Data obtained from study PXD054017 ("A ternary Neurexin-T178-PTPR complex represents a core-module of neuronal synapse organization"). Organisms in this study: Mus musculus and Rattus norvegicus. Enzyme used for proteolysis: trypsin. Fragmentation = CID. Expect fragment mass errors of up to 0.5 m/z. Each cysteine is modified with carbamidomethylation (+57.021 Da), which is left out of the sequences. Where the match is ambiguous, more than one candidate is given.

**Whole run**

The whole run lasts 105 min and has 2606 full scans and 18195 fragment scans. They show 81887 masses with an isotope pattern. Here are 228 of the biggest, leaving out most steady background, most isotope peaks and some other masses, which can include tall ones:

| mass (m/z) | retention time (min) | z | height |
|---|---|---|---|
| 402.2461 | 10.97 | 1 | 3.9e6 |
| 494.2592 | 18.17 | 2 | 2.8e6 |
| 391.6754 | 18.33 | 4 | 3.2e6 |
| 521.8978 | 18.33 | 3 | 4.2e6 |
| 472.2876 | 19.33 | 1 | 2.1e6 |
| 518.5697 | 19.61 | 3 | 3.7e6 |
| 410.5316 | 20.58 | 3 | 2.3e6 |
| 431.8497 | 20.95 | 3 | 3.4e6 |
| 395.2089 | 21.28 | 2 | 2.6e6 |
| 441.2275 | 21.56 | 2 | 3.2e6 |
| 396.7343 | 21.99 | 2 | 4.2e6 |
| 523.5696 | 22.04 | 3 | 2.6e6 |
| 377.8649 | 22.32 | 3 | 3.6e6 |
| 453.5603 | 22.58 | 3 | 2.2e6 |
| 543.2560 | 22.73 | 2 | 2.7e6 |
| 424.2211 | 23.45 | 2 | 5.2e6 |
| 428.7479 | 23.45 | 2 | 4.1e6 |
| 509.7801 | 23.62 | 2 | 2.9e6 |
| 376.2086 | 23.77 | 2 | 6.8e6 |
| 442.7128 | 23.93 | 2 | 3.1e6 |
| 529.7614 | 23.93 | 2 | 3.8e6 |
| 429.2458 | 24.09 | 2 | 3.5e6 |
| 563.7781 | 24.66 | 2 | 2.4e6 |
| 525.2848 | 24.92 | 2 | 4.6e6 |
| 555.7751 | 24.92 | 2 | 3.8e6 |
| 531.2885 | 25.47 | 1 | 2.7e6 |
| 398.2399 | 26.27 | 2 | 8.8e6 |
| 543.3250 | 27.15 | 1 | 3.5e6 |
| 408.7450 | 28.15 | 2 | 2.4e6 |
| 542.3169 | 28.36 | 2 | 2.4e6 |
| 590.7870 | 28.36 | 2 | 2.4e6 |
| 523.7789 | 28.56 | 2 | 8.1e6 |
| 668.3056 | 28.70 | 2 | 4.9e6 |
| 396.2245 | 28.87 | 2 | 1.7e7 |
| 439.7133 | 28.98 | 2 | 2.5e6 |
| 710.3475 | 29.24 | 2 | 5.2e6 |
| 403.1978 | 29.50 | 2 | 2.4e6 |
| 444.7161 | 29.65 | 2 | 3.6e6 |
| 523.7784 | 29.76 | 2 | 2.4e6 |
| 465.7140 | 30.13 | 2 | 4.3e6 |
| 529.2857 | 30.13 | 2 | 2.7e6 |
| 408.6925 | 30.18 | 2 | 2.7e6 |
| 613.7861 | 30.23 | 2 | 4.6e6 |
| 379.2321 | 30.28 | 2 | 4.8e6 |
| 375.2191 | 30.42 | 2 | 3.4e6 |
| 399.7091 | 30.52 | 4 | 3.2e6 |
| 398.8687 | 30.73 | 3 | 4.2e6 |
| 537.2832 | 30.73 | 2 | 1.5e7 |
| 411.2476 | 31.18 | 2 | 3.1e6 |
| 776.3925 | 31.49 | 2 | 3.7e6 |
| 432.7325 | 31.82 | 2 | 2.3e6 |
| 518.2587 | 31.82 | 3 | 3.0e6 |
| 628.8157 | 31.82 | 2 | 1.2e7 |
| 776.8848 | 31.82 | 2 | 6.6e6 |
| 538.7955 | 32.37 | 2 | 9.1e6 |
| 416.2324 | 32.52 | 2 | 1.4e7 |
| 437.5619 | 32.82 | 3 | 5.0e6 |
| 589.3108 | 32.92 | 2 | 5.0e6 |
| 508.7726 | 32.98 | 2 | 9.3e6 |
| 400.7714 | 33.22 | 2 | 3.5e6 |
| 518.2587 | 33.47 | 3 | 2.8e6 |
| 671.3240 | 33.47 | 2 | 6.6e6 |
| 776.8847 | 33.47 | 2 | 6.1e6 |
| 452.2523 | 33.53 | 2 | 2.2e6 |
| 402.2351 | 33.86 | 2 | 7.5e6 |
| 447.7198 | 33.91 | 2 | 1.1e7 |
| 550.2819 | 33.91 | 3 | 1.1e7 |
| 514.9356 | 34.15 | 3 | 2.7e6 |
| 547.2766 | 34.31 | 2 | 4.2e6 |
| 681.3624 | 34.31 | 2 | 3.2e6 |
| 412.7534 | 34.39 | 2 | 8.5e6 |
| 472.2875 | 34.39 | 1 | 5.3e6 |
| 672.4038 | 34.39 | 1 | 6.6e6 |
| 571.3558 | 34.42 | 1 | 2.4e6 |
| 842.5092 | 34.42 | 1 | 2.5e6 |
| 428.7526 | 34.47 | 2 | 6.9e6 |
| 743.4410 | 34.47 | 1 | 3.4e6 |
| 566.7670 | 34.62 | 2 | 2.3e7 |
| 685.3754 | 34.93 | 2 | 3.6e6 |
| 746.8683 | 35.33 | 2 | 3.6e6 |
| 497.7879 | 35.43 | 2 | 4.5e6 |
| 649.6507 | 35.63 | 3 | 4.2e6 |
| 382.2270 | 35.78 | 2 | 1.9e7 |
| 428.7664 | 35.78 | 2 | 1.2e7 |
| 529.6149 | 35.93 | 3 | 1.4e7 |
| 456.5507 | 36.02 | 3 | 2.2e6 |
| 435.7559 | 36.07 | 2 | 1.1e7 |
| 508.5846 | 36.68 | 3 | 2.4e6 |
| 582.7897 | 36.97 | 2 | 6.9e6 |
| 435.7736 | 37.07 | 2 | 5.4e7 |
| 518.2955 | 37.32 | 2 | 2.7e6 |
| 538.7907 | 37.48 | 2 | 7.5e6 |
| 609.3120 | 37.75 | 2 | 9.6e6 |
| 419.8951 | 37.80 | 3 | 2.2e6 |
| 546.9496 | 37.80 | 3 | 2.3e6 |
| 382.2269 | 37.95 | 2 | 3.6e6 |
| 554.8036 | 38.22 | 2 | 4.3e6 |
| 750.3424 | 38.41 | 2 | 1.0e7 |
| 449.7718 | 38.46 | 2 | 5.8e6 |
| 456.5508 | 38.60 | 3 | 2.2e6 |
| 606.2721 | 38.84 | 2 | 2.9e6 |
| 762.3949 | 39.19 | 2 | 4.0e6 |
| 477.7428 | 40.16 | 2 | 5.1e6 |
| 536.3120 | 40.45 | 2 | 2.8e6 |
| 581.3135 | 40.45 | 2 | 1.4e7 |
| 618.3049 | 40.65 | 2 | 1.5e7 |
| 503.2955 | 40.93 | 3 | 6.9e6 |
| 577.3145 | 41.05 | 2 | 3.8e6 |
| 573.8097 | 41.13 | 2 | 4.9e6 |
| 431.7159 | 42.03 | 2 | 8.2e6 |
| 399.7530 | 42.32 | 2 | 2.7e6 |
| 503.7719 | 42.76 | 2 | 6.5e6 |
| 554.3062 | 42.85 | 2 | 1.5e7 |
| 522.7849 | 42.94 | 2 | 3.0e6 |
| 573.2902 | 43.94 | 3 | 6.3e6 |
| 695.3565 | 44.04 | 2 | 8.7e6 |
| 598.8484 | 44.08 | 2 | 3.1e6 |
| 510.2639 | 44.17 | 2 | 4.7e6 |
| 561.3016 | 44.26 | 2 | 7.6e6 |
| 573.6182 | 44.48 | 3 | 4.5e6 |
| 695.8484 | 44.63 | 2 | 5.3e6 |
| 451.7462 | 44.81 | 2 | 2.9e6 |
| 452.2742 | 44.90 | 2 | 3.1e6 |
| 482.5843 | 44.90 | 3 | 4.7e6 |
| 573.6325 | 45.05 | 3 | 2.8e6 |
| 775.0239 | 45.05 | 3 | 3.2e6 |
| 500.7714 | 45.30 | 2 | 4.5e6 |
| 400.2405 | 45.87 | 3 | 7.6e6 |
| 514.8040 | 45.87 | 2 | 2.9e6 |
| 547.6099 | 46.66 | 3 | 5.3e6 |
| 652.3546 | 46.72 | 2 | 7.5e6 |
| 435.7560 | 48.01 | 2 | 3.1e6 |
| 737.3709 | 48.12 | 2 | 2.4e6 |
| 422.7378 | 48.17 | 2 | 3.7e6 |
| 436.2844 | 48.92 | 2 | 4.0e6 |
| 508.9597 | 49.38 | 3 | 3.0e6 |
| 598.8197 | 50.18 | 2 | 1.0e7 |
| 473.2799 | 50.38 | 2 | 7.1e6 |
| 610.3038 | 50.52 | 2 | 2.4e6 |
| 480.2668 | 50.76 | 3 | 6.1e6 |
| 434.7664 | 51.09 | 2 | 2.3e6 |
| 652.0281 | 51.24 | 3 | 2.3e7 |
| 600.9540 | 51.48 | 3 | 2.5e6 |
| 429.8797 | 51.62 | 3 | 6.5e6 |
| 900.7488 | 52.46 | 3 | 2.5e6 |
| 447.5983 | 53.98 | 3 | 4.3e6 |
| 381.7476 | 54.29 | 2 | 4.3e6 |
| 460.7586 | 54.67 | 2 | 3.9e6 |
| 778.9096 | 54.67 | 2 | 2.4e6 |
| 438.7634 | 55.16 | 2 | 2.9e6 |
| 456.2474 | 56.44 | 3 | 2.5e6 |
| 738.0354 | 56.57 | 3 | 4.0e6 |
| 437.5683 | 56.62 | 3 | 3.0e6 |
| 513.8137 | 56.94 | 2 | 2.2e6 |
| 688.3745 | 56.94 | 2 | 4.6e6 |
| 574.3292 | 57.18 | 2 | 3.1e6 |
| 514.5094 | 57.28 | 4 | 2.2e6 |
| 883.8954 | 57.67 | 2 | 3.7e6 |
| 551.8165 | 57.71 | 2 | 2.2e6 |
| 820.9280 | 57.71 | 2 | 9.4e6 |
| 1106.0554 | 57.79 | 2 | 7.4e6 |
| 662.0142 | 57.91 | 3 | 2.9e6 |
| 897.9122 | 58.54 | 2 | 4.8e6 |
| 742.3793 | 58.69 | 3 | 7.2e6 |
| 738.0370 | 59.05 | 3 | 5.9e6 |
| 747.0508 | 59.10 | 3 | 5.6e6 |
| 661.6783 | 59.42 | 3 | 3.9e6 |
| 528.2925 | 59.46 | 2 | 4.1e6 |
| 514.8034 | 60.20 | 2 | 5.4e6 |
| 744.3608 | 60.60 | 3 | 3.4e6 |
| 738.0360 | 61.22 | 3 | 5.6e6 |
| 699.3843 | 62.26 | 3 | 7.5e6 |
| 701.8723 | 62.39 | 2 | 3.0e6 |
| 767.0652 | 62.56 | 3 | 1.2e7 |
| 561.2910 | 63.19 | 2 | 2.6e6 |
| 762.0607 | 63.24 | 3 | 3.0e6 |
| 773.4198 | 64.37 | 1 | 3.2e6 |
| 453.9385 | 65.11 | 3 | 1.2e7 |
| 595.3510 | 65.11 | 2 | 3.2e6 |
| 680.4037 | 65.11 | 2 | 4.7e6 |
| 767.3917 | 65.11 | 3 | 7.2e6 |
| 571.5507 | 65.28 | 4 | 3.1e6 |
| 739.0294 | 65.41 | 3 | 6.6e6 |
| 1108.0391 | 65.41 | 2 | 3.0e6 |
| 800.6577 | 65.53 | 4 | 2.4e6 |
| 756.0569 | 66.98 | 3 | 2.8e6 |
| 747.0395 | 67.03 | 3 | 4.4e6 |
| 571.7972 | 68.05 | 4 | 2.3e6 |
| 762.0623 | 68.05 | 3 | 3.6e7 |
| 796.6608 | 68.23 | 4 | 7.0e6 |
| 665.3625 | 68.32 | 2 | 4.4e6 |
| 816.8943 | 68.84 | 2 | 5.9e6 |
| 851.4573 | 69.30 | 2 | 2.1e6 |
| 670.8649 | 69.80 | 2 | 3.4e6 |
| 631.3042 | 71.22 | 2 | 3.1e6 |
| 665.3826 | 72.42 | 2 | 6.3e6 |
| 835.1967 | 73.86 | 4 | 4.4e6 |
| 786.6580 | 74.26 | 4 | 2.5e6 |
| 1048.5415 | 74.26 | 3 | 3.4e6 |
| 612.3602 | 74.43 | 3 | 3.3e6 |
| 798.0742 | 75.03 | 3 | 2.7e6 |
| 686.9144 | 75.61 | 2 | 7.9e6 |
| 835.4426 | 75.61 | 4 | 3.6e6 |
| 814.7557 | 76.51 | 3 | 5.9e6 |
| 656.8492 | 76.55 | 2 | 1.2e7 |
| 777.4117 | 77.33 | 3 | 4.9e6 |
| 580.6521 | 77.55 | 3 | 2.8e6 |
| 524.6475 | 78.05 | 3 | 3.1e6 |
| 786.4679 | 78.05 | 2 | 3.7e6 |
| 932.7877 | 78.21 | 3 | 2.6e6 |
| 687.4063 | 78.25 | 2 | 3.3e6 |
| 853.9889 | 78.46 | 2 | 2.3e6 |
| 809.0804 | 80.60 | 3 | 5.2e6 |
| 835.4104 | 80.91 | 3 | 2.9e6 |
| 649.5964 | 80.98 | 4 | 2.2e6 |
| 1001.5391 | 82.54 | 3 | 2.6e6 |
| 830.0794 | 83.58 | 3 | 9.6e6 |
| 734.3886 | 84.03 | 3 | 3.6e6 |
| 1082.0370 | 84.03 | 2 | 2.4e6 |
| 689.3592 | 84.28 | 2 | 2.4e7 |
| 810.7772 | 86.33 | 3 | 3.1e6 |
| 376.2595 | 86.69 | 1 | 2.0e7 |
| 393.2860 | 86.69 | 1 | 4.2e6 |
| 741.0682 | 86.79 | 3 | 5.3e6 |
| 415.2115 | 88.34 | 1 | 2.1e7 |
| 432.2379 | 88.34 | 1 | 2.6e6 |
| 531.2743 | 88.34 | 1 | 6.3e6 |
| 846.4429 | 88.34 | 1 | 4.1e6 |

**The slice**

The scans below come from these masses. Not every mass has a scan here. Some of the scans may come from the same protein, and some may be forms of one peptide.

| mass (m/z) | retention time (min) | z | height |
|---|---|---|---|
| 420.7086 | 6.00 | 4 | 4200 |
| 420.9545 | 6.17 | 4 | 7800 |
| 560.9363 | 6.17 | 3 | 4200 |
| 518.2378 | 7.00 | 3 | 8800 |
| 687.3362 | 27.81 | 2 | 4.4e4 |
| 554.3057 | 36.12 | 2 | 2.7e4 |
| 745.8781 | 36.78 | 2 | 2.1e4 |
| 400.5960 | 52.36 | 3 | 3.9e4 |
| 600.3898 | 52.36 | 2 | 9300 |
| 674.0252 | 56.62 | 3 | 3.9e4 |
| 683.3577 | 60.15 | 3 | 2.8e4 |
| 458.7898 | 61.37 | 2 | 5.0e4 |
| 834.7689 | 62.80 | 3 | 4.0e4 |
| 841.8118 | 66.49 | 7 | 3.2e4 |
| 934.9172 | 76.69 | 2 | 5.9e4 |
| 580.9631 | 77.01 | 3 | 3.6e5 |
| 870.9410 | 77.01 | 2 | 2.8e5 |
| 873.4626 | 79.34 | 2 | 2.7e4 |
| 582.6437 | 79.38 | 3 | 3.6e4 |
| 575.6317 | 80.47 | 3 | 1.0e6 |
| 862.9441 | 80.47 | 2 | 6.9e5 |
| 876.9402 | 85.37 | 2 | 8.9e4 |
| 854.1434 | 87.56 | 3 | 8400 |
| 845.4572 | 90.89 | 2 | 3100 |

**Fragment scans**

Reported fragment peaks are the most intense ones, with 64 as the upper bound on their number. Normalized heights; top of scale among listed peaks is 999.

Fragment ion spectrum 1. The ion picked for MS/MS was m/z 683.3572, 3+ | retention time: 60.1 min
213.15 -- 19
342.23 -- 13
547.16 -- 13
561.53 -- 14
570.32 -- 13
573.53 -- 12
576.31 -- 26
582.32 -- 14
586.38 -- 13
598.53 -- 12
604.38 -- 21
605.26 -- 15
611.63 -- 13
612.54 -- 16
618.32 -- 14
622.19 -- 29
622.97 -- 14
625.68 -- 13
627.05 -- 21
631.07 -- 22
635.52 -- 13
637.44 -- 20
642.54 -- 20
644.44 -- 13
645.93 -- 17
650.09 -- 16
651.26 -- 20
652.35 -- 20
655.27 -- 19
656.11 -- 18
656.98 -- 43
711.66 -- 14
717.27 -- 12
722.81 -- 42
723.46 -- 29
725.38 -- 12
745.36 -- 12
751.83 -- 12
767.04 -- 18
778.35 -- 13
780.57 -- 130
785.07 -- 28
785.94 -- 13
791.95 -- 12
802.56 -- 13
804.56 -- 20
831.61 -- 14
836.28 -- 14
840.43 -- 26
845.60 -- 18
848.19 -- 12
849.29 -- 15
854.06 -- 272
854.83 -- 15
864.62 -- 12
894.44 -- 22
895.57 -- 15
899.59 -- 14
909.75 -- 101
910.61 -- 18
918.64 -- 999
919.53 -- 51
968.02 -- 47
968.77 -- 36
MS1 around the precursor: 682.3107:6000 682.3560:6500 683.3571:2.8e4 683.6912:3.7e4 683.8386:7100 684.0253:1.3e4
Best match: IVEFDLAQQTVIDAKDS(+27.99)K (prob. 0.85)
Marked peaks: 576.31 (y5); 631.07 (y11++); 722.81 (y13++); 780.57 (y14++); 854.06 (y15++); 918.64 (y16++); 968.02 (y17++); 604.38 (b5); 909.75 (y16-H2O++)

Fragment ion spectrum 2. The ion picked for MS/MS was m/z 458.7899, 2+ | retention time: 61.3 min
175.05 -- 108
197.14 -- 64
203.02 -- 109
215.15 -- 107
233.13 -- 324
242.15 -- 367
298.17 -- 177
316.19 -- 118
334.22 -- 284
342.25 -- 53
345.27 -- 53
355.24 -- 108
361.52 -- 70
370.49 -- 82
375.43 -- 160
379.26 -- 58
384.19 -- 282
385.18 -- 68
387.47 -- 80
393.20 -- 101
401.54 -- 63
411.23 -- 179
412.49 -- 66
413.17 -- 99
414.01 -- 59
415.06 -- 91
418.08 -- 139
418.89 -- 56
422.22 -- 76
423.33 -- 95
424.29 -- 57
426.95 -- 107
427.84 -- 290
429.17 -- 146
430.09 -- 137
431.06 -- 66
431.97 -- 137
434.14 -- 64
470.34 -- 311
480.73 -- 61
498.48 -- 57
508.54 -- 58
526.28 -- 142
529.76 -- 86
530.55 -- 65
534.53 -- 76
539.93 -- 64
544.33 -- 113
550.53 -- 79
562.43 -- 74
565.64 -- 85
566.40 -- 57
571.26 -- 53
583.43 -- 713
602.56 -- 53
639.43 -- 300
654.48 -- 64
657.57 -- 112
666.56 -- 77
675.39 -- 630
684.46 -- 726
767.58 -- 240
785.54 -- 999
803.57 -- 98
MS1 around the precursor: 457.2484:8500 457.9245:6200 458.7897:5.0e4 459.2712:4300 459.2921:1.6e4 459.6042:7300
Best match: LKLDLTTL (prob. 0.99)
Marked peaks: 233.13 (y2); 334.22 (y3); 562.43 (y5); 675.39 (y6); 803.57 (y7); 242.15 (b2); 355.24 (b3); 470.34 (b4); 583.43 (b5); 684.46 (b6); 785.54 (b7); 215.15 (y2-H2O); 316.19 (y3-H2O); 544.33 (y5-H2O); 666.56 (b6-H2O); 767.58 (b7-H2O)

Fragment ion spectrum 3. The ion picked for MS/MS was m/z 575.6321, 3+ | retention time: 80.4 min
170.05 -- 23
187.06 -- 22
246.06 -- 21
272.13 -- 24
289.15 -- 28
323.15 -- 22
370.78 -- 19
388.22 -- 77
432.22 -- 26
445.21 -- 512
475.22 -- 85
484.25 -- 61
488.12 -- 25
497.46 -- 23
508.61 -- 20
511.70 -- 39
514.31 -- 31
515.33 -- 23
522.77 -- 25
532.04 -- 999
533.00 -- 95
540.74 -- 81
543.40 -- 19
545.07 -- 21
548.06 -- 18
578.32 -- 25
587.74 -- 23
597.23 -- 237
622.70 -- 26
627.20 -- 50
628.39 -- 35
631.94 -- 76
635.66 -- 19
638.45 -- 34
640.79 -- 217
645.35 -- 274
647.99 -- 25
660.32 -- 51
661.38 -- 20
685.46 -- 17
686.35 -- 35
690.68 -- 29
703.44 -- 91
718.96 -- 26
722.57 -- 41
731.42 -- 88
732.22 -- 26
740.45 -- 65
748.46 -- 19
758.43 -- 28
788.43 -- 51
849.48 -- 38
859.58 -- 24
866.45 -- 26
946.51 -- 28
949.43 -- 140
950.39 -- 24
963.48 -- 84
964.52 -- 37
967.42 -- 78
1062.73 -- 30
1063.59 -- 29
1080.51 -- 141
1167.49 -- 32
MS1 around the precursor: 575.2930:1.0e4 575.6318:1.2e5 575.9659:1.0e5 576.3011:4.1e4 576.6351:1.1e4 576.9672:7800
Best match: MNWTGLYTLLSGVNR (prob. 0.99)
Marked peaks: 289.15 (y2); 388.22 (y3); 445.21 (y4); 645.35 (y6); 323.15 (y6++); 758.43 (y7); 859.58 (y8); 511.70 (y9++); 246.06 (b2); 432.22 (b3); 703.44 (b6); 866.45 (b7); 967.42 (b8); 484.25 (b8++); 1080.51 (b9); 540.74 (b9++); 640.79 (b11++); 718.96 (b13++); 272.13 (y2-NH3); 514.31 (y5-H2O); 731.42 (y13-H2O++); 686.35 (b6-NH3); 949.43 (b8-H2O); 475.22 (b8-H2O++); 532.04 (b9-H2O++); 660.32 (b12-H2O++); 597.23 (b10++ or y11++)

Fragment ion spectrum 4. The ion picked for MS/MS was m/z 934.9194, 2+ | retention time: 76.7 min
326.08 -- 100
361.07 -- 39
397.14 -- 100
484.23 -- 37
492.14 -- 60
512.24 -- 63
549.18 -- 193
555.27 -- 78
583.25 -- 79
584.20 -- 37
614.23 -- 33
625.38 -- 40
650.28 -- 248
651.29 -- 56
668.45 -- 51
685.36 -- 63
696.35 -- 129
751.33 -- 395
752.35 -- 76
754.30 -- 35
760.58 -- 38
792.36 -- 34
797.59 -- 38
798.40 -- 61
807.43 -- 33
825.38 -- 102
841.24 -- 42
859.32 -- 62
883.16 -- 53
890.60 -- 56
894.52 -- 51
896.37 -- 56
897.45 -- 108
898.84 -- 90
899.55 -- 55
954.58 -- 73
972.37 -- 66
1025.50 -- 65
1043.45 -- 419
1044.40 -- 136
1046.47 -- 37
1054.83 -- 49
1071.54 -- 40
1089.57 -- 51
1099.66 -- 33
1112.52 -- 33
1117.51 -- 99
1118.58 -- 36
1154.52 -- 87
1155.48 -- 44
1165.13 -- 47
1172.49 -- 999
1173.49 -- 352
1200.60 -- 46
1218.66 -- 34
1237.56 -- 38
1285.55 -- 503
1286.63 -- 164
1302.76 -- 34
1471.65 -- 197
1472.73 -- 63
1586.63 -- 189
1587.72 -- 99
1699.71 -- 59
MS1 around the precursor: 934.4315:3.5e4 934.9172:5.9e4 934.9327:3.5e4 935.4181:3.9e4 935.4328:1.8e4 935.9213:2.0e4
Best match: APIDWIEEYTTGMADR selected as M+1 (prob. 0.90)
Marked peaks: 361.07 (y3); 492.14 (y4); 549.18 (y5); 650.28 (y6); 751.33 (y7); 1043.45 (y9); 1172.49 (y10); 1285.55 (y11); 1471.65 (y12); 1586.63 (y13); 1699.71 (y14); 898.84 (y15++); 397.14 (b4); 583.25 (b5); 696.35 (b6); 825.38 (b7); 954.58 (b8); 1117.51 (b9); 1218.66 (b10); 896.37 (y8-H2O); 897.45 (y8-NH3); 1025.50 (y9-H2O); 1154.52 (y10-H2O); 807.43 (b7-H2O); 1200.60 (b10-H2O); 555.27 (a5); 668.45 (a6); 1089.57 (a9); 584.20 (b5 isotope); 651.29 (y6 isotope); 752.35 (y7 isotope); 1044.40 (y9 isotope); 1118.58 (b9 isotope); 1173.49 (y10 isotope); 1286.63 (y11 isotope); 1472.73 (y12 isotope); 1587.72 (y13 isotope)

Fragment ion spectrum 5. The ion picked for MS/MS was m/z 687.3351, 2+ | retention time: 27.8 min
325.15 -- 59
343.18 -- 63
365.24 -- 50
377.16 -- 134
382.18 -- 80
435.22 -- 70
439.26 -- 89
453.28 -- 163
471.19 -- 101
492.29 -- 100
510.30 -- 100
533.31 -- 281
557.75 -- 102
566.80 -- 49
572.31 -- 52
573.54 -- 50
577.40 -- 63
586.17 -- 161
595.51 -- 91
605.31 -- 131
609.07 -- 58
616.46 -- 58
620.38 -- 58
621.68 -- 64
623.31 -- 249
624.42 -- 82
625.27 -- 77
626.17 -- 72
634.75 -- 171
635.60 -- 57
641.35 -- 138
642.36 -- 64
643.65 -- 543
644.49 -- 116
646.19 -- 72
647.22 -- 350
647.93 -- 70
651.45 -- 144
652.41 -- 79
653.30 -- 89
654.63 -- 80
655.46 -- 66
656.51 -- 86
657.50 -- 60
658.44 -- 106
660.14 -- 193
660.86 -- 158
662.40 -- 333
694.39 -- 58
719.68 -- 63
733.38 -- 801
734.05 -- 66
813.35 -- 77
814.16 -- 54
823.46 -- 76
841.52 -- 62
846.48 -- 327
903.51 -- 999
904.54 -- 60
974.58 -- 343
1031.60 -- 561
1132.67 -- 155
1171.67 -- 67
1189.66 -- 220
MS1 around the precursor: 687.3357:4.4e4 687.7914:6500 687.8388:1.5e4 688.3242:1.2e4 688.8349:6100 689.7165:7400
Best match: SPGTGAGLAEK(+27.99)SDR (prob. 0.90)
Marked peaks: 377.16 (y3); 533.31 (y4); 662.40 (y5); 733.38 (y6); 846.48 (y7); 903.51 (y8); 974.58 (y9); 1031.60 (y10); 1132.67 (y11); 566.80 (y11++); 1189.66 (y12); 595.51 (y12++); 643.65 (y13++); 343.18 (b4); 471.19 (b6); 641.35 (b8); 841.52 (b10); 325.15 (b4-H2O); 382.18 (b5-H2O); 453.28 (b6-H2O); 510.30 (b7-H2O); 623.31 (b8-H2O); 694.39 (b9-H2O); 823.46 (b10-H2O); 624.42 (b8-H2O isotope); 642.36 (b8 isotope); 904.54 (y8 isotope)

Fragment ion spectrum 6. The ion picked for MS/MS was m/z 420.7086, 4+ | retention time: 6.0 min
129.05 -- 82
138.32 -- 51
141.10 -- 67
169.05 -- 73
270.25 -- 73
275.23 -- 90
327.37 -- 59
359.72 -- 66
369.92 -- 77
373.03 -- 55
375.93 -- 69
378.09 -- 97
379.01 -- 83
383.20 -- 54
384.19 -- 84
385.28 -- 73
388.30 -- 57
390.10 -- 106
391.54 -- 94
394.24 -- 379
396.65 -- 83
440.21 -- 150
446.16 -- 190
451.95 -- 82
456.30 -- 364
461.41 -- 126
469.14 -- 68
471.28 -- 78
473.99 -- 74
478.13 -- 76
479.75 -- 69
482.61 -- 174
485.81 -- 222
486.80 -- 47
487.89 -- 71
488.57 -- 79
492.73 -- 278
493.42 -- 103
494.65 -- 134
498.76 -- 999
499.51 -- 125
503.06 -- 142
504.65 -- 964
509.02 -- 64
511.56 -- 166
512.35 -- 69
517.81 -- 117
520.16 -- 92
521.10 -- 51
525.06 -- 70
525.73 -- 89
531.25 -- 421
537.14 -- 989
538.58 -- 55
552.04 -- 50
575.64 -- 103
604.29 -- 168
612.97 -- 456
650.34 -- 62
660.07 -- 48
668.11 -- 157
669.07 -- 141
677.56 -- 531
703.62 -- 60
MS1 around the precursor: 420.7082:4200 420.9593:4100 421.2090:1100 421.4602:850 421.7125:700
Best match: APGTEGQQHQANGEKK (prob. 0.99)
Marked peaks: 275.23 (y2); 461.41 (y4); 390.10 (y10+++); 612.97 (y11++); 677.56 (y12++); 485.81 (y13+++); 504.65 (y14+++); 537.14 (y15+++); 327.37 (b4); 517.81 (b10++); 703.62 (b14++); 456.30 (b5 or y8++); 575.64 (y5 or y10-H2O++)

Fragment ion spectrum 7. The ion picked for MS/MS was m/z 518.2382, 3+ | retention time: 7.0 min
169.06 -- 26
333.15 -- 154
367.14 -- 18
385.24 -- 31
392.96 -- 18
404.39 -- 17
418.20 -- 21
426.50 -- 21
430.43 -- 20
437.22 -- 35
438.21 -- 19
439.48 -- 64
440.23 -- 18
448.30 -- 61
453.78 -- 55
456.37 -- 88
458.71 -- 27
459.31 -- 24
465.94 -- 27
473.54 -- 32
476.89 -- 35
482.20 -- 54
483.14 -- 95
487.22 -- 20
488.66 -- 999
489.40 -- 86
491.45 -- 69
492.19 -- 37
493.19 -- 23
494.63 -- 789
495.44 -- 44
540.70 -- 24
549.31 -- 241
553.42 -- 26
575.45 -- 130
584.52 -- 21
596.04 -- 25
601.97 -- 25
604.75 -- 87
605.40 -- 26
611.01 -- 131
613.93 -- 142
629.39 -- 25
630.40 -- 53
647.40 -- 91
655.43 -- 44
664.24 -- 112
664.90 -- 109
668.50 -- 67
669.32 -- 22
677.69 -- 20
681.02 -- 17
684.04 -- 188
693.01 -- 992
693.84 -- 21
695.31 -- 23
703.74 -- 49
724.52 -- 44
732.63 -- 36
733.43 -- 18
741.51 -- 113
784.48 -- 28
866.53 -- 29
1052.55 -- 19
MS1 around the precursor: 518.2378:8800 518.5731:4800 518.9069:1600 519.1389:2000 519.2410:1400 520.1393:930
Compared with scan 6, the neutral mass is about 127.11 Da lighter. Moved by the same mass, divided by the ion's charge: that scan's b10++ to 453.78 (b9++ here), y11++ to 549.31 (y10++ here), y12++ to 613.93 (y11++ here), y15+++ to 494.63 (y14+++ here).
Best match: APGTEGQQHQAN(+0.98)GEK (prob. 0.99)
Marked peaks: 333.15 (y3); 448.30 (y4); 647.40 (y6); 784.48 (y7); 549.31 (y10++); 613.93 (y11++); 664.24 (y12++); 693.01 (y13++); 741.51 (y14++); 494.63 (y14+++); 169.06 (b2); 456.37 (b5); 385.24 (b8++); 453.78 (b9++); 553.42 (b11++); 611.01 (b12++); 629.39 (y6-H2O); 604.75 (y11-H2O++); 684.04 (y13-H2O++); 488.66 (y14-H2O+++)

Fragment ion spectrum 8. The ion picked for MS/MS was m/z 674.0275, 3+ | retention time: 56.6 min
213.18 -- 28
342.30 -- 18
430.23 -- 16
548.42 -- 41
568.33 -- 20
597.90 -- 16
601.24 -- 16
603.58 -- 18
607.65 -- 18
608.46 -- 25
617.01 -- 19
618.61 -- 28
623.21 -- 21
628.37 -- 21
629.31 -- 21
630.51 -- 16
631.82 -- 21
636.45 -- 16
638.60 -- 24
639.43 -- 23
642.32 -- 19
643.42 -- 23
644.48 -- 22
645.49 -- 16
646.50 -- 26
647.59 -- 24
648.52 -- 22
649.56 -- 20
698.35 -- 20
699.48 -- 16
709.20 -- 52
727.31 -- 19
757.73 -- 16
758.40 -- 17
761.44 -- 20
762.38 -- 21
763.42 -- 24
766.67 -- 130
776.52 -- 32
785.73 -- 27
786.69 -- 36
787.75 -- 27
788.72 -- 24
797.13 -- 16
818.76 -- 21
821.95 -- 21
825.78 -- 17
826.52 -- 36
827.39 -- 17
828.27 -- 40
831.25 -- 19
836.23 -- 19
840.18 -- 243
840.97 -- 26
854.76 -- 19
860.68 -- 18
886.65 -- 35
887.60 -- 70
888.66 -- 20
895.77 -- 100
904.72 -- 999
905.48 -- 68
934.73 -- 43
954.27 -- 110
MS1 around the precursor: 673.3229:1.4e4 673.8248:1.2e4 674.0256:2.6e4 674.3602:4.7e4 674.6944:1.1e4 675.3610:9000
Against scan 1, this peptide measures about 27.99 Da lighter. Moved by the same mass, divided by the ion's charge: that scan's y5 to 548.42, y13++ to 709.20, y14++ to 766.67, y15++ to 840.18, y16++ to 904.72.
Best match: IVEFDLAQQTVIDAKDSK (prob. 0.99)
Marked peaks: 548.42 (y5); 776.52 (y7); 709.20 (y13++); 766.67 (y14++); 840.18 (y15++); 904.72 (y16++); 954.27 (y17++); 213.18 (b2); 895.77 (y16-H2O++)

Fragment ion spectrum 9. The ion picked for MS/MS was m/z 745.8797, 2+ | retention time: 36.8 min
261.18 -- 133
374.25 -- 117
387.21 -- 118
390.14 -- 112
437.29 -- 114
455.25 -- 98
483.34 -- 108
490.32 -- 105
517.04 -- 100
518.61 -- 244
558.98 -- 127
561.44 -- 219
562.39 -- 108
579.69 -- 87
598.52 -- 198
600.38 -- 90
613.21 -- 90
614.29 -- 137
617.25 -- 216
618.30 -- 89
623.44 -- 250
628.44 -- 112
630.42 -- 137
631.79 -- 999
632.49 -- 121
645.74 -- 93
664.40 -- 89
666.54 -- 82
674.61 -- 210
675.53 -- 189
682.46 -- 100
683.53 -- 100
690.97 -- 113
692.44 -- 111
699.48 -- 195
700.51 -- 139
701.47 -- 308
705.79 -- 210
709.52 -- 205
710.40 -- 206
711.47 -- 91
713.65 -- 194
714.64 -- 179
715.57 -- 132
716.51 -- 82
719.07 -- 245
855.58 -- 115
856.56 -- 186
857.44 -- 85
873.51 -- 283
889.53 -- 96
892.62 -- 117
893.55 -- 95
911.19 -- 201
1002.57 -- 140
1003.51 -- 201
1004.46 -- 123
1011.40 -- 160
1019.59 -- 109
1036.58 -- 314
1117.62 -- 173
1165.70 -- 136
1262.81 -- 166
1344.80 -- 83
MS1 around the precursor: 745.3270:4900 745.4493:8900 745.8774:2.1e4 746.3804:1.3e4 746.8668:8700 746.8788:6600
Best match: (+27.99)-LSPEYKQNEINK (prob. 0.85)
Marked peaks: 261.18 (y2); 374.25 (y3); 617.25 (y5); 873.51 (y7); 1036.58 (y8); 1165.70 (y9); 1262.81 (y10); 631.79 (y10++); 455.25 (b4); 1117.62 (b9); 1344.80 (b11); 1019.59 (y8-NH3); 437.29 (b4-H2O or y7++); 600.38 (b5-H2O or y5-NH3); 856.56 (b7-H2O or y7-NH3)

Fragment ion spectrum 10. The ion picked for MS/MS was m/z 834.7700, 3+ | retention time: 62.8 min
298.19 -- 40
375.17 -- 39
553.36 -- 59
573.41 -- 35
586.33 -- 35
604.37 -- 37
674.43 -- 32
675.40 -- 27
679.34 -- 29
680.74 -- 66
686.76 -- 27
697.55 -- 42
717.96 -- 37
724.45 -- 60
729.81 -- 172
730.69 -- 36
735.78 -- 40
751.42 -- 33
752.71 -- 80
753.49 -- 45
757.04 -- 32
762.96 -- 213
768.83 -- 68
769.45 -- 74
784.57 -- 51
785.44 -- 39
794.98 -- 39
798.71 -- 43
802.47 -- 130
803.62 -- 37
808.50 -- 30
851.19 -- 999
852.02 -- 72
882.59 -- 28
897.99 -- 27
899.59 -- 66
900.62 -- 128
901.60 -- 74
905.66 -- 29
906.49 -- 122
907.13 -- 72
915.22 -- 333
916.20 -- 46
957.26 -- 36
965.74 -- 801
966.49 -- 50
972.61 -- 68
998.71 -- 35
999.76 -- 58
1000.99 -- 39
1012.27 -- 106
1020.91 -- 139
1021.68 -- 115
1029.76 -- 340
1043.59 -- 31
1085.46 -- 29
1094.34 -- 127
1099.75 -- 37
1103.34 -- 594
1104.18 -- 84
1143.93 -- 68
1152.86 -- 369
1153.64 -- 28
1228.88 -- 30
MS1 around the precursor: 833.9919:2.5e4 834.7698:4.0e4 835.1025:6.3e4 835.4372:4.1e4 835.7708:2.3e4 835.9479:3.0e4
Best match: VVVFQTQPVAENFAFQGSHLQR (prob. 0.99)
Marked peaks: 553.36 (y4); 697.55 (y6); 972.61 (y8); 1043.59 (y9); 752.71 (y13++); 851.19 (y15++); 915.22 (y16++); 965.74 (y17++); 1029.76 (y18++); 1103.34 (y19++); 1152.86 (y20++); 298.19 (b3); 573.41 (b5); 674.43 (b6); 899.59 (b8); 998.71 (b9); 808.50 (y7-NH3); 1094.34 (y19-H2O++); 762.96 (y20-H2O+++); 784.57 (b7-H2O); 882.59 (b8-NH3); 802.47 (b7 or y14++); 1020.91 (y18-H2O++ or y18-NH3++)

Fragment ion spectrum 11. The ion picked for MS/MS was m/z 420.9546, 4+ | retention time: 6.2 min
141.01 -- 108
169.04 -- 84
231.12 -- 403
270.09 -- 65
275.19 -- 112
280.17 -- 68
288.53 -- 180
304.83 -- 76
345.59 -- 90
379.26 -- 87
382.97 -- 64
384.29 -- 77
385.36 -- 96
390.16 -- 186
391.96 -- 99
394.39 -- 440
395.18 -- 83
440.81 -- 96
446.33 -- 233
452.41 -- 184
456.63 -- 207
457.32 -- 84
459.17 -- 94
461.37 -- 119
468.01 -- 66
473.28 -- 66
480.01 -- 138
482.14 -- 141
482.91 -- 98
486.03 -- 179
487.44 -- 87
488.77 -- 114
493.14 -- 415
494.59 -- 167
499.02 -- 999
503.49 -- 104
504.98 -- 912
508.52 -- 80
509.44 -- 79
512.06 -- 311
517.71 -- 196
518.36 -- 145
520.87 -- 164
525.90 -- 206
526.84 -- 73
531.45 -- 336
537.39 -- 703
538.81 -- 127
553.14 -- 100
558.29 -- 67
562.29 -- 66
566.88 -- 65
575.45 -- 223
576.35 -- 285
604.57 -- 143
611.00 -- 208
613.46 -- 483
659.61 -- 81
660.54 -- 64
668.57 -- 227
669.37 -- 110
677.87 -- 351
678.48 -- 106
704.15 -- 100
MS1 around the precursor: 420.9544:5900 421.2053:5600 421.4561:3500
Against scan 6, this peptide measures about 0.98 Da heavier. The peaks in common include scan 6's b10++, y2, y4, y11++, y12++, y14+++ and y15+++.
Best match: APGTEGQQHQAN(+0.98)GEKK (prob. 0.95)
Marked peaks: 275.19 (y2); 461.37 (y4); 231.12 (y4++); 576.35 (y5); 456.63 (y8++); 520.87 (y9++); 613.46 (y11++); 677.87 (y12++); 504.98 (y14+++); 537.39 (y15+++); 169.04 (b2); 385.36 (b8++); 517.71 (b10++); 611.00 (b12++); 558.29 (y5-H2O); 141.01 (a2)

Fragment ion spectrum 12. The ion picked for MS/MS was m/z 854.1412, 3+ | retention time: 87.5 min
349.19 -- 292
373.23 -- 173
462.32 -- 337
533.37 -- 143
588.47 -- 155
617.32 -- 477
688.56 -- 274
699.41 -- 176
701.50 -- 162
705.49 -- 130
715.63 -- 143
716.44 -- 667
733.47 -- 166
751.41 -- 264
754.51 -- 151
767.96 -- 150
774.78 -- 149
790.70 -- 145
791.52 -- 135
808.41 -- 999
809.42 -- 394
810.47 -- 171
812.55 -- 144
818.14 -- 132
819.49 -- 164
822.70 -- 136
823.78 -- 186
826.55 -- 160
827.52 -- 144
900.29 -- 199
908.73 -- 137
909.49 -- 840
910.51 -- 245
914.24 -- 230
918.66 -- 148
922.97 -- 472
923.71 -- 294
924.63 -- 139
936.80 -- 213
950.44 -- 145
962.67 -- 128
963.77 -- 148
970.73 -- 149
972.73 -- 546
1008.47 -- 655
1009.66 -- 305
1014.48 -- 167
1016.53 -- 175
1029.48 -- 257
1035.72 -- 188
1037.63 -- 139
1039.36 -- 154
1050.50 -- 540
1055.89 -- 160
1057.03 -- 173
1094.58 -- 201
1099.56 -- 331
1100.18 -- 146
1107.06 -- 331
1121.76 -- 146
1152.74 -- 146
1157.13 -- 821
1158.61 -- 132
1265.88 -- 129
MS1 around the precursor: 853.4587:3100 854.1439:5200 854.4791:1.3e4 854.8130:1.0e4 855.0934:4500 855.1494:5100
Best match: MLQMLVLPLIISSLVTGM(+15.99)AALDSK (prob. 0.99)
Marked peaks: 349.19 (y3); 462.32 (y4); 533.37 (y5); 751.41 (y7); 808.41 (y8); 909.49 (y9); 1008.47 (y10); 1121.76 (y11); 818.14 (y16++); 922.97 (y18++); 972.73 (y19++); 1094.58 (y21++); 1158.61 (y22++); 373.23 (b3); 617.32 (b5); 716.44 (b6); 1152.74 (b10); 1265.88 (b11); 826.55 (b15++); 1050.50 (b20++); 1107.06 (b21++); 699.41 (b6-NH3); 767.96 (b14-H2O++); 809.42 (y8 isotope); 910.51 (y9 isotope); 1009.66 (y10 isotope)

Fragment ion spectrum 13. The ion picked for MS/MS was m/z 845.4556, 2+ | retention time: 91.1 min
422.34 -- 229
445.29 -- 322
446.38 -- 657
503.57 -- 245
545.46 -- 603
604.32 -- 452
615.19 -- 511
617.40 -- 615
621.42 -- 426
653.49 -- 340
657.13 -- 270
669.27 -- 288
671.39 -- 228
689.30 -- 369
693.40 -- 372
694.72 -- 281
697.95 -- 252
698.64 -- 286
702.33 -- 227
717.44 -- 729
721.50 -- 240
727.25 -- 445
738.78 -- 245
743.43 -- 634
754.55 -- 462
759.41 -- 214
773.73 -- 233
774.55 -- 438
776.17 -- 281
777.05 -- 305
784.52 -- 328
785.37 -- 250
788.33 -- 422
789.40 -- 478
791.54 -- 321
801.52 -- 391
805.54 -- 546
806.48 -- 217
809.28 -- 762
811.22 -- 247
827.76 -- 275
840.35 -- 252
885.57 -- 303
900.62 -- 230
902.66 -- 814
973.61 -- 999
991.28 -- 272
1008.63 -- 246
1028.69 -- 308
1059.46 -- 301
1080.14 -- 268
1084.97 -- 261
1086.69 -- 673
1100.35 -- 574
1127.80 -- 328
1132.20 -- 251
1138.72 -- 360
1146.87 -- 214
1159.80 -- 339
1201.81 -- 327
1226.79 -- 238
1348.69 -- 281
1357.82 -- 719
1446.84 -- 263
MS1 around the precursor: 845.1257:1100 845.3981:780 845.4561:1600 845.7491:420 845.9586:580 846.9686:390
Best match: IVEFDLAQQTVIDAK (prob. 0.99)
Marked peaks: 446.38 (y4); 545.46 (y5); 774.55 (y7); 902.66 (y8); 973.61 (y9); 1086.69 (y10); 1201.81 (y11); 1348.69 (y12); 604.32 (b5); 717.44 (b6); 1357.82 (b12); 1226.79 (b11-H2O)

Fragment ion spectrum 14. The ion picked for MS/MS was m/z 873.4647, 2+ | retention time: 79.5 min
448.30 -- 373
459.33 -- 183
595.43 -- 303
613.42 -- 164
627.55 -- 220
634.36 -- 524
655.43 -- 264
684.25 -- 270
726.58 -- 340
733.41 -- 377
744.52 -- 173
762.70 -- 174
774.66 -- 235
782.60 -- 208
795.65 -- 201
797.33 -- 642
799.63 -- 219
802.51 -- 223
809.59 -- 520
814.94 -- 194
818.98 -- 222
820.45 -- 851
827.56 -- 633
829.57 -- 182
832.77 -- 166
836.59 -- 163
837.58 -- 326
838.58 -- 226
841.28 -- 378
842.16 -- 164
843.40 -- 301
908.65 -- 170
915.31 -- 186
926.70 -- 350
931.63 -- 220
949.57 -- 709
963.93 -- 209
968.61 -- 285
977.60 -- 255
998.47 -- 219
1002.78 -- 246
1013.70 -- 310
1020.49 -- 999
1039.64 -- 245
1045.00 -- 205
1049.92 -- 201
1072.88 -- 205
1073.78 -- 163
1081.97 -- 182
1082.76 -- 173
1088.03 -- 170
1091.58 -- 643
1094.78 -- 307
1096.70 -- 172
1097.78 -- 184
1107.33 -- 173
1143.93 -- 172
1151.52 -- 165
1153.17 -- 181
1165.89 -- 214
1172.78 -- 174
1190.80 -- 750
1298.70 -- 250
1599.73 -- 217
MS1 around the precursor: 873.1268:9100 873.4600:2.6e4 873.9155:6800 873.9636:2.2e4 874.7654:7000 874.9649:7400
Best match: IMVLVVAAESVWGDEK (prob. 0.99)
Marked peaks: 448.30 (y4); 634.36 (y5); 733.41 (y6); 820.45 (y7); 949.57 (y8); 1020.49 (y9); 1091.58 (y10); 1190.80 (y11); 655.43 (b6); 726.58 (b7); 797.33 (b8); 926.70 (b9); 1013.70 (b10); 1298.70 (b12); 1599.73 (b15); 802.51 (y7-H2O); 908.65 (b9-H2O); 1094.78 (b11-H2O); 627.55 (a6)

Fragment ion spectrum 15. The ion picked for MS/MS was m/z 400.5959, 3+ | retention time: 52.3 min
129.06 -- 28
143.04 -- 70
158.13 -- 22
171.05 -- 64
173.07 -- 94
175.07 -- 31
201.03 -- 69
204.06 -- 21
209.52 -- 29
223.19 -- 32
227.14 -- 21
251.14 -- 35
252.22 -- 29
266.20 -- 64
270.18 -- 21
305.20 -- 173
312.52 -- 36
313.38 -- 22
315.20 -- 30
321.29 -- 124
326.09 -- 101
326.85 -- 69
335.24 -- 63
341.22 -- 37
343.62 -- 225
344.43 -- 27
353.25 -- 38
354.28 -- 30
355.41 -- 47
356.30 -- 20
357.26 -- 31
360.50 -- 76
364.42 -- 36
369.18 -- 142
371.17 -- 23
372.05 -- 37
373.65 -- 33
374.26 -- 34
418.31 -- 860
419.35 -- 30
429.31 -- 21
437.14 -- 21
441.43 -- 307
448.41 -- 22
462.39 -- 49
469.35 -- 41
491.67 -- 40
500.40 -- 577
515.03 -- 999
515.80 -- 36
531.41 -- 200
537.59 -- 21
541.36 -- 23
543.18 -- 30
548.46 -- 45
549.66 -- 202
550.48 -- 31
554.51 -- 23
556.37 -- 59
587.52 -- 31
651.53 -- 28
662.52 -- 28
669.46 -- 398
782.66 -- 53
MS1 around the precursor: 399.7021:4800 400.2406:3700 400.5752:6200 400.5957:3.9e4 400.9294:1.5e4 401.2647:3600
Best match: TVKLNLLITGK (prob. 0.99)
Marked peaks: 305.20 (y3); 418.31 (y4); 531.41 (y5); 266.20 (y5++); 500.40 (y9++); 549.66 (y10++); 556.37 (b5); 669.46 (b6); 335.24 (b6++); 326.09 (b6-H2O++); 173.07 (a2); 419.35 (y4 isotope)

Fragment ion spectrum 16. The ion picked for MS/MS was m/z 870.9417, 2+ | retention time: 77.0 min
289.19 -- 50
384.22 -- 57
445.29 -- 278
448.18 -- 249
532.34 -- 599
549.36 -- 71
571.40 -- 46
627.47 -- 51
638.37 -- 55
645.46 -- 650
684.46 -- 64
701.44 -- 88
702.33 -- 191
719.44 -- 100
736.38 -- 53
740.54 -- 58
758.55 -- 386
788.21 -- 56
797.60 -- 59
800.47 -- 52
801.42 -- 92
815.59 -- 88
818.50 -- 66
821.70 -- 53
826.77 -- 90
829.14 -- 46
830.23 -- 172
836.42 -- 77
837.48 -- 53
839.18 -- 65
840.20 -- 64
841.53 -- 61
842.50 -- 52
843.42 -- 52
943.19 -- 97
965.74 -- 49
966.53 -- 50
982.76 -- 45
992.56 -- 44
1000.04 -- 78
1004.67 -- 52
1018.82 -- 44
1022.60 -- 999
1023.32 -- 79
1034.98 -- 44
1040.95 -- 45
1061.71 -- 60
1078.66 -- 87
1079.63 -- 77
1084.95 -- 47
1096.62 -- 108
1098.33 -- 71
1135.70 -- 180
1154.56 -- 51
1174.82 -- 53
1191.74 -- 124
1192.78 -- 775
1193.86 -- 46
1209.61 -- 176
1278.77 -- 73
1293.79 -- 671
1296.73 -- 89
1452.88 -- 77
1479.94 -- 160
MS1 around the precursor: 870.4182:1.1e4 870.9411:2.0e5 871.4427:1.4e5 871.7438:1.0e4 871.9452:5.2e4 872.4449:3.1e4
Relative to scan 3, this peptide measures about 15.99 Da heavier. The peaks in common include scan 3's y2, y4, y6 and y7. Shifted by that mass: that scan's b3 to 448.18, b6 to 719.44, b9 to 1096.62.
Best match: M(+15.99)NWTGLYTLLSGVNR (prob. 0.99)
Marked peaks: 289.19 (y2); 445.29 (y4); 532.34 (y5); 645.46 (y6); 758.55 (y7); 1022.60 (y9); 1135.70 (y10); 1192.78 (y11); 1293.79 (y12); 1479.94 (y13); 797.60 (y14++); 448.18 (b3); 549.36 (b4); 719.44 (b6); 1096.62 (b9); 1209.61 (b10); 1296.73 (b11); 1452.88 (b13); 627.47 (y6-H2O); 841.53 (y8-H2O); 1004.67 (y9-H2O); 1174.82 (y11-H2O); 701.44 (b6-H2O); 702.33 (b6-NH3); 966.53 (b8-NH3); 1078.66 (b9-H2O); 1191.74 (b10-H2O); 1278.77 (b11-H2O); 1193.86 (y11 isotope)

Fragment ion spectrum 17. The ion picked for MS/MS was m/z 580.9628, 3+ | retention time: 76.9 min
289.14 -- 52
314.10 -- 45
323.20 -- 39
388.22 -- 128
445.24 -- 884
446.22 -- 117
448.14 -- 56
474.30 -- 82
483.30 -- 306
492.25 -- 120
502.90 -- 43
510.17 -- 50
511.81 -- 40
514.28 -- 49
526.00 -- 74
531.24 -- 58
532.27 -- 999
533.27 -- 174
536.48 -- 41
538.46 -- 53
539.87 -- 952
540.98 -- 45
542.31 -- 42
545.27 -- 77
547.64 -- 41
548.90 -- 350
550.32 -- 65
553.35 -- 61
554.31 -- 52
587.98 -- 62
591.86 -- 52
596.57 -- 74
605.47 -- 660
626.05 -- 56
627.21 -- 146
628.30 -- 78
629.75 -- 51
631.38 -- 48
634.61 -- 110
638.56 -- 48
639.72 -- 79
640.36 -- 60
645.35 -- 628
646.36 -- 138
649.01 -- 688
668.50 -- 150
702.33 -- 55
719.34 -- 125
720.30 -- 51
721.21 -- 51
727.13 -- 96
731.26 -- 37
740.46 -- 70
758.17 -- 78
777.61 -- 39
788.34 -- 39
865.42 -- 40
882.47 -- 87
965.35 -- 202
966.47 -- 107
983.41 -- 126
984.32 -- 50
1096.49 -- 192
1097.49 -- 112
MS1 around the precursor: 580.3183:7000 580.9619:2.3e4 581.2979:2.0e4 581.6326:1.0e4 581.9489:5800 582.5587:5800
Same neutral mass as scan 16, in a different charge state and at about the same time. Shared peaks include that scan's b3, b6, b9, y2, y4, y5 and y6.
Best match: M(+15.99)NWTGLYTLLSGVNR (prob. 0.99)
Marked peaks: 289.14 (y2); 388.22 (y3); 445.24 (y4); 532.27 (y5); 645.35 (y6); 323.20 (y6++); 511.81 (y9++); 448.14 (b3); 719.34 (b6); 882.47 (b7); 983.41 (b8); 492.25 (b8++); 1096.49 (b9); 548.90 (b9++); 605.47 (b10++); 649.01 (b11++); 727.13 (b13++); 514.28 (y5-H2O); 531.24 (b4-H2O); 702.33 (b6-NH3); 965.35 (b8-H2O); 483.30 (b8-H2O++); 539.87 (b9-H2O++); 668.50 (b12-H2O++); 446.22 (y4 isotope); 533.27 (y5 isotope); 646.36 (y6 isotope); 720.30 (b6 isotope); 966.47 (b8-H2O isotope); 984.32 (b8 isotope); 1097.49 (b9 isotope)

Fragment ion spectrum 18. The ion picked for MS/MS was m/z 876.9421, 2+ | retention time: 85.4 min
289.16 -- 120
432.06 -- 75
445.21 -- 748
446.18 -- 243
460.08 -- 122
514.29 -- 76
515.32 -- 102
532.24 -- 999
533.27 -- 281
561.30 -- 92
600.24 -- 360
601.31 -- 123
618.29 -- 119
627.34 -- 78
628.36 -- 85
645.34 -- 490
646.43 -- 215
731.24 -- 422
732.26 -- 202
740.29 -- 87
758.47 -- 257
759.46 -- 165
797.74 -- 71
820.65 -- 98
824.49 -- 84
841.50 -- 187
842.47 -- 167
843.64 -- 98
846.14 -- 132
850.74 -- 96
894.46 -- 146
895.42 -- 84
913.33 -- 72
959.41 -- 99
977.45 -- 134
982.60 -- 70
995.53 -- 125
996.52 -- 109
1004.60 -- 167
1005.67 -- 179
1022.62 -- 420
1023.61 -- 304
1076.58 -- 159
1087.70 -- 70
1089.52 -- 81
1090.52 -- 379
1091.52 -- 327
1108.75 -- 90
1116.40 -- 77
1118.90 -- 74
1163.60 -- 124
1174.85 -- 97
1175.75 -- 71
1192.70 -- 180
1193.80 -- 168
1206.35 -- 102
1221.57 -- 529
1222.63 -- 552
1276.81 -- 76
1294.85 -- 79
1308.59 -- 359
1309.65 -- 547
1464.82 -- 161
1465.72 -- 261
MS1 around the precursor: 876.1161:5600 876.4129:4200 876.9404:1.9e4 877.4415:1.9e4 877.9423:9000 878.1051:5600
Against scan 3, this peptide measures about 28.00 Da heavier. Recurring here: that scan's y2, y4, y6 and y7. Moved by the same mass: that scan's b3 to 460.08, b6 to 731.24, b7 to 894.46, b8 to 995.53.
Best match: (+27.99)-MNWTGLYTLLSGVNR (prob. 0.90)
Marked peaks: 289.16 (y2); 445.21 (y4); 532.24 (y5); 645.34 (y6); 758.47 (y7); 1022.62 (y9); 1192.70 (y11); 797.74 (y14++); 460.08 (b3); 561.30 (b4); 618.29 (b5); 731.24 (b6); 894.46 (b7); 995.53 (b8); 1221.57 (b10); 1308.59 (b11); 1464.82 (b13); 514.29 (y5-H2O); 515.32 (y5-NH3); 627.34 (y6-H2O); 628.36 (y6-NH3); 841.50 (y8-H2O); 1004.60 (y9-H2O); 1276.81 (y12-NH3); 600.24 (b5-H2O); 977.45 (b8-H2O); 1090.52 (b9-H2O); 432.06 (a3); 446.18 (y4 isotope); 533.27 (y5 isotope); 601.31 (b5-H2O isotope); 646.43 (y6 isotope); 732.26 (b6 isotope); 759.46 (y7 isotope); 895.42 (b7 isotope); 1023.61 (y9 isotope); 1091.52 (b9-H2O isotope); 1193.80 (y11 isotope)

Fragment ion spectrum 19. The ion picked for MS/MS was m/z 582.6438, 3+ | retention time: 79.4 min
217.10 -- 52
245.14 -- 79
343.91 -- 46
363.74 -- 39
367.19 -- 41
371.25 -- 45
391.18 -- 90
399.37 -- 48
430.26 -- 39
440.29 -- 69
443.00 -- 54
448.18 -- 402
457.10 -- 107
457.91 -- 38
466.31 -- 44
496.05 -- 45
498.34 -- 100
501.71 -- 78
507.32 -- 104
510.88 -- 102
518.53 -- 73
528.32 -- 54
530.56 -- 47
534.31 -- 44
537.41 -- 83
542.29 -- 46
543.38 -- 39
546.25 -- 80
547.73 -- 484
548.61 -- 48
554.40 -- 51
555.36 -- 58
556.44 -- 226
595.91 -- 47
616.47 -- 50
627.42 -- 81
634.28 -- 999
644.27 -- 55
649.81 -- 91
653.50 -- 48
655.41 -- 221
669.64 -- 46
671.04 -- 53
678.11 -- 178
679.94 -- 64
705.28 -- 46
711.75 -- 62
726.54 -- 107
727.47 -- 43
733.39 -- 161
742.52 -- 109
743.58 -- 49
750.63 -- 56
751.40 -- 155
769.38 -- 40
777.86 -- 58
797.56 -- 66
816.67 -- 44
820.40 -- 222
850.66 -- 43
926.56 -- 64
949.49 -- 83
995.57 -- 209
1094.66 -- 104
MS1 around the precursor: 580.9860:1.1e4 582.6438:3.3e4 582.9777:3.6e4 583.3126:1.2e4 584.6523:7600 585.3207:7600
Same neutral mass as scan 14, in a different charge state and at about the same time. Shared peaks include scan 14's b7, b8, b9, y4, y5, y6, y7 and y8.
Best match: IMVLVVAAESVWGDEK (prob. 0.99)
Marked peaks: 391.18 (y3); 448.18 (y4); 634.28 (y5); 733.39 (y6); 367.19 (y6++); 820.40 (y7); 949.49 (y8); 510.88 (y9++); 546.25 (y10++); 595.91 (y11++); 751.40 (y14++); 245.14 (b2); 556.44 (b5); 655.41 (b6); 726.54 (b7); 797.56 (b8); 399.37 (b8++); 926.56 (b9); 507.32 (b10++); 649.81 (b12++); 430.26 (y4-H2O); 537.41 (y10-H2O++); 742.52 (y14-H2O++); 995.57 (b10-H2O); 498.34 (b10-H2O++); 1094.66 (b11-H2O); 547.73 (b11-H2O++); 217.10 (a2); 528.32 (a5); 627.42 (a6); 727.47 (b7 isotope)

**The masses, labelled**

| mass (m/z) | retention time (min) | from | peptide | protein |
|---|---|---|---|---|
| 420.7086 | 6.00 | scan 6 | APGTEGQQHQANGEKK | Faim2 |
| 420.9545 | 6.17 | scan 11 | APGTEGQQHQAN(+0.98)GEKK | Faim2 |
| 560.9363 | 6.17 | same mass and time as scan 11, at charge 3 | APGTEGQQHQAN(+0.98)GEKK | Faim2 |
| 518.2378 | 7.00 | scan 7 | APGTEGQQHQAN(+0.98)GEK | Faim2 |
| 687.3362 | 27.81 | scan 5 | SPGTGAGLAEK(+27.99)SDR | Gjb1 |
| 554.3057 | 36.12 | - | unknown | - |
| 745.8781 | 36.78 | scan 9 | (+27.99)-LSPEYKQNEINK | Gjb1 |
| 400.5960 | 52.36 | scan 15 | TVKLNLLITGK | Nxph1 (or a close relative) |
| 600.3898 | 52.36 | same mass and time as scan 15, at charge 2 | TVKLNLLITGK | Nxph1 (or a close relative) |
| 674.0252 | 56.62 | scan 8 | IVEFDLAQQTVIDAKDSK | Nxph1 |
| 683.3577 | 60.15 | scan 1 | IVEFDLAQQTVIDAKDS(+27.99)K | Nxph1 |
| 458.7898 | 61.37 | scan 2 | LKLDLTTL | Tmem59l |
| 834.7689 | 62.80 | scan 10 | VVVFQTQPVAENFAFQGSHLQR | Tmem59l |
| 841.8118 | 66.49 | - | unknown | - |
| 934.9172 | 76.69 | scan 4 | APIDWIEEYTTGMADR selected as M+1 | Alg2 |
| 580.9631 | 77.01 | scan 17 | M(+15.99)NWTGLYTLLSGVNR | Gjb1 |
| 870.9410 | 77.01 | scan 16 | M(+15.99)NWTGLYTLLSGVNR | Gjb1 |
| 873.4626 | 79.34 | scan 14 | IMVLVVAAESVWGDEK | Gjb1 |
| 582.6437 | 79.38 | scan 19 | IMVLVVAAESVWGDEK | Gjb1 |
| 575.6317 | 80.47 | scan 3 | MNWTGLYTLLSGVNR | Gjb1 |
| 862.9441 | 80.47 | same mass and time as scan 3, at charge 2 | MNWTGLYTLLSGVNR | Gjb1 |
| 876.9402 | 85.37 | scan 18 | (+27.99)-MNWTGLYTLLSGVNR | Gjb1 |
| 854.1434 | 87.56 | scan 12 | MLQMLVLPLIISSLVTGM(+15.99)AALDSK | Slc1a3 |
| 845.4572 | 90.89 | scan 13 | IVEFDLAQQTVIDAK | Nxph1 |

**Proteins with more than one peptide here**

- Scans 1, 8, 13 and 15: 3 peptides of Neurexophilin-1 (Nxph1, Q61200). These scans cover residues 130-140 and 173-190 of its 271 residues. 1 of the peptides could also come from a close relative.
- Scans 2 and 10: 2 peptides of Transmembrane protein 59-like (Tmem59l, Q7TNI2). These scans cover residues 178-199 and 330-337 of its 337 residues.
- Scans 3, 5, 9, 14, 16, 17, 18 and 19: 4 peptides of Gap junction beta-1 protein (Gjb1, P28230). These scans cover residues 1-15, 33-48, 239-250 and 266-279 of its 283 residues.
- Scans 6, 7 and 11: 2 peptides of Protein lifeguard 2 (Faim2, Q8K097). These scans cover residues 12-27 of its 317 residues.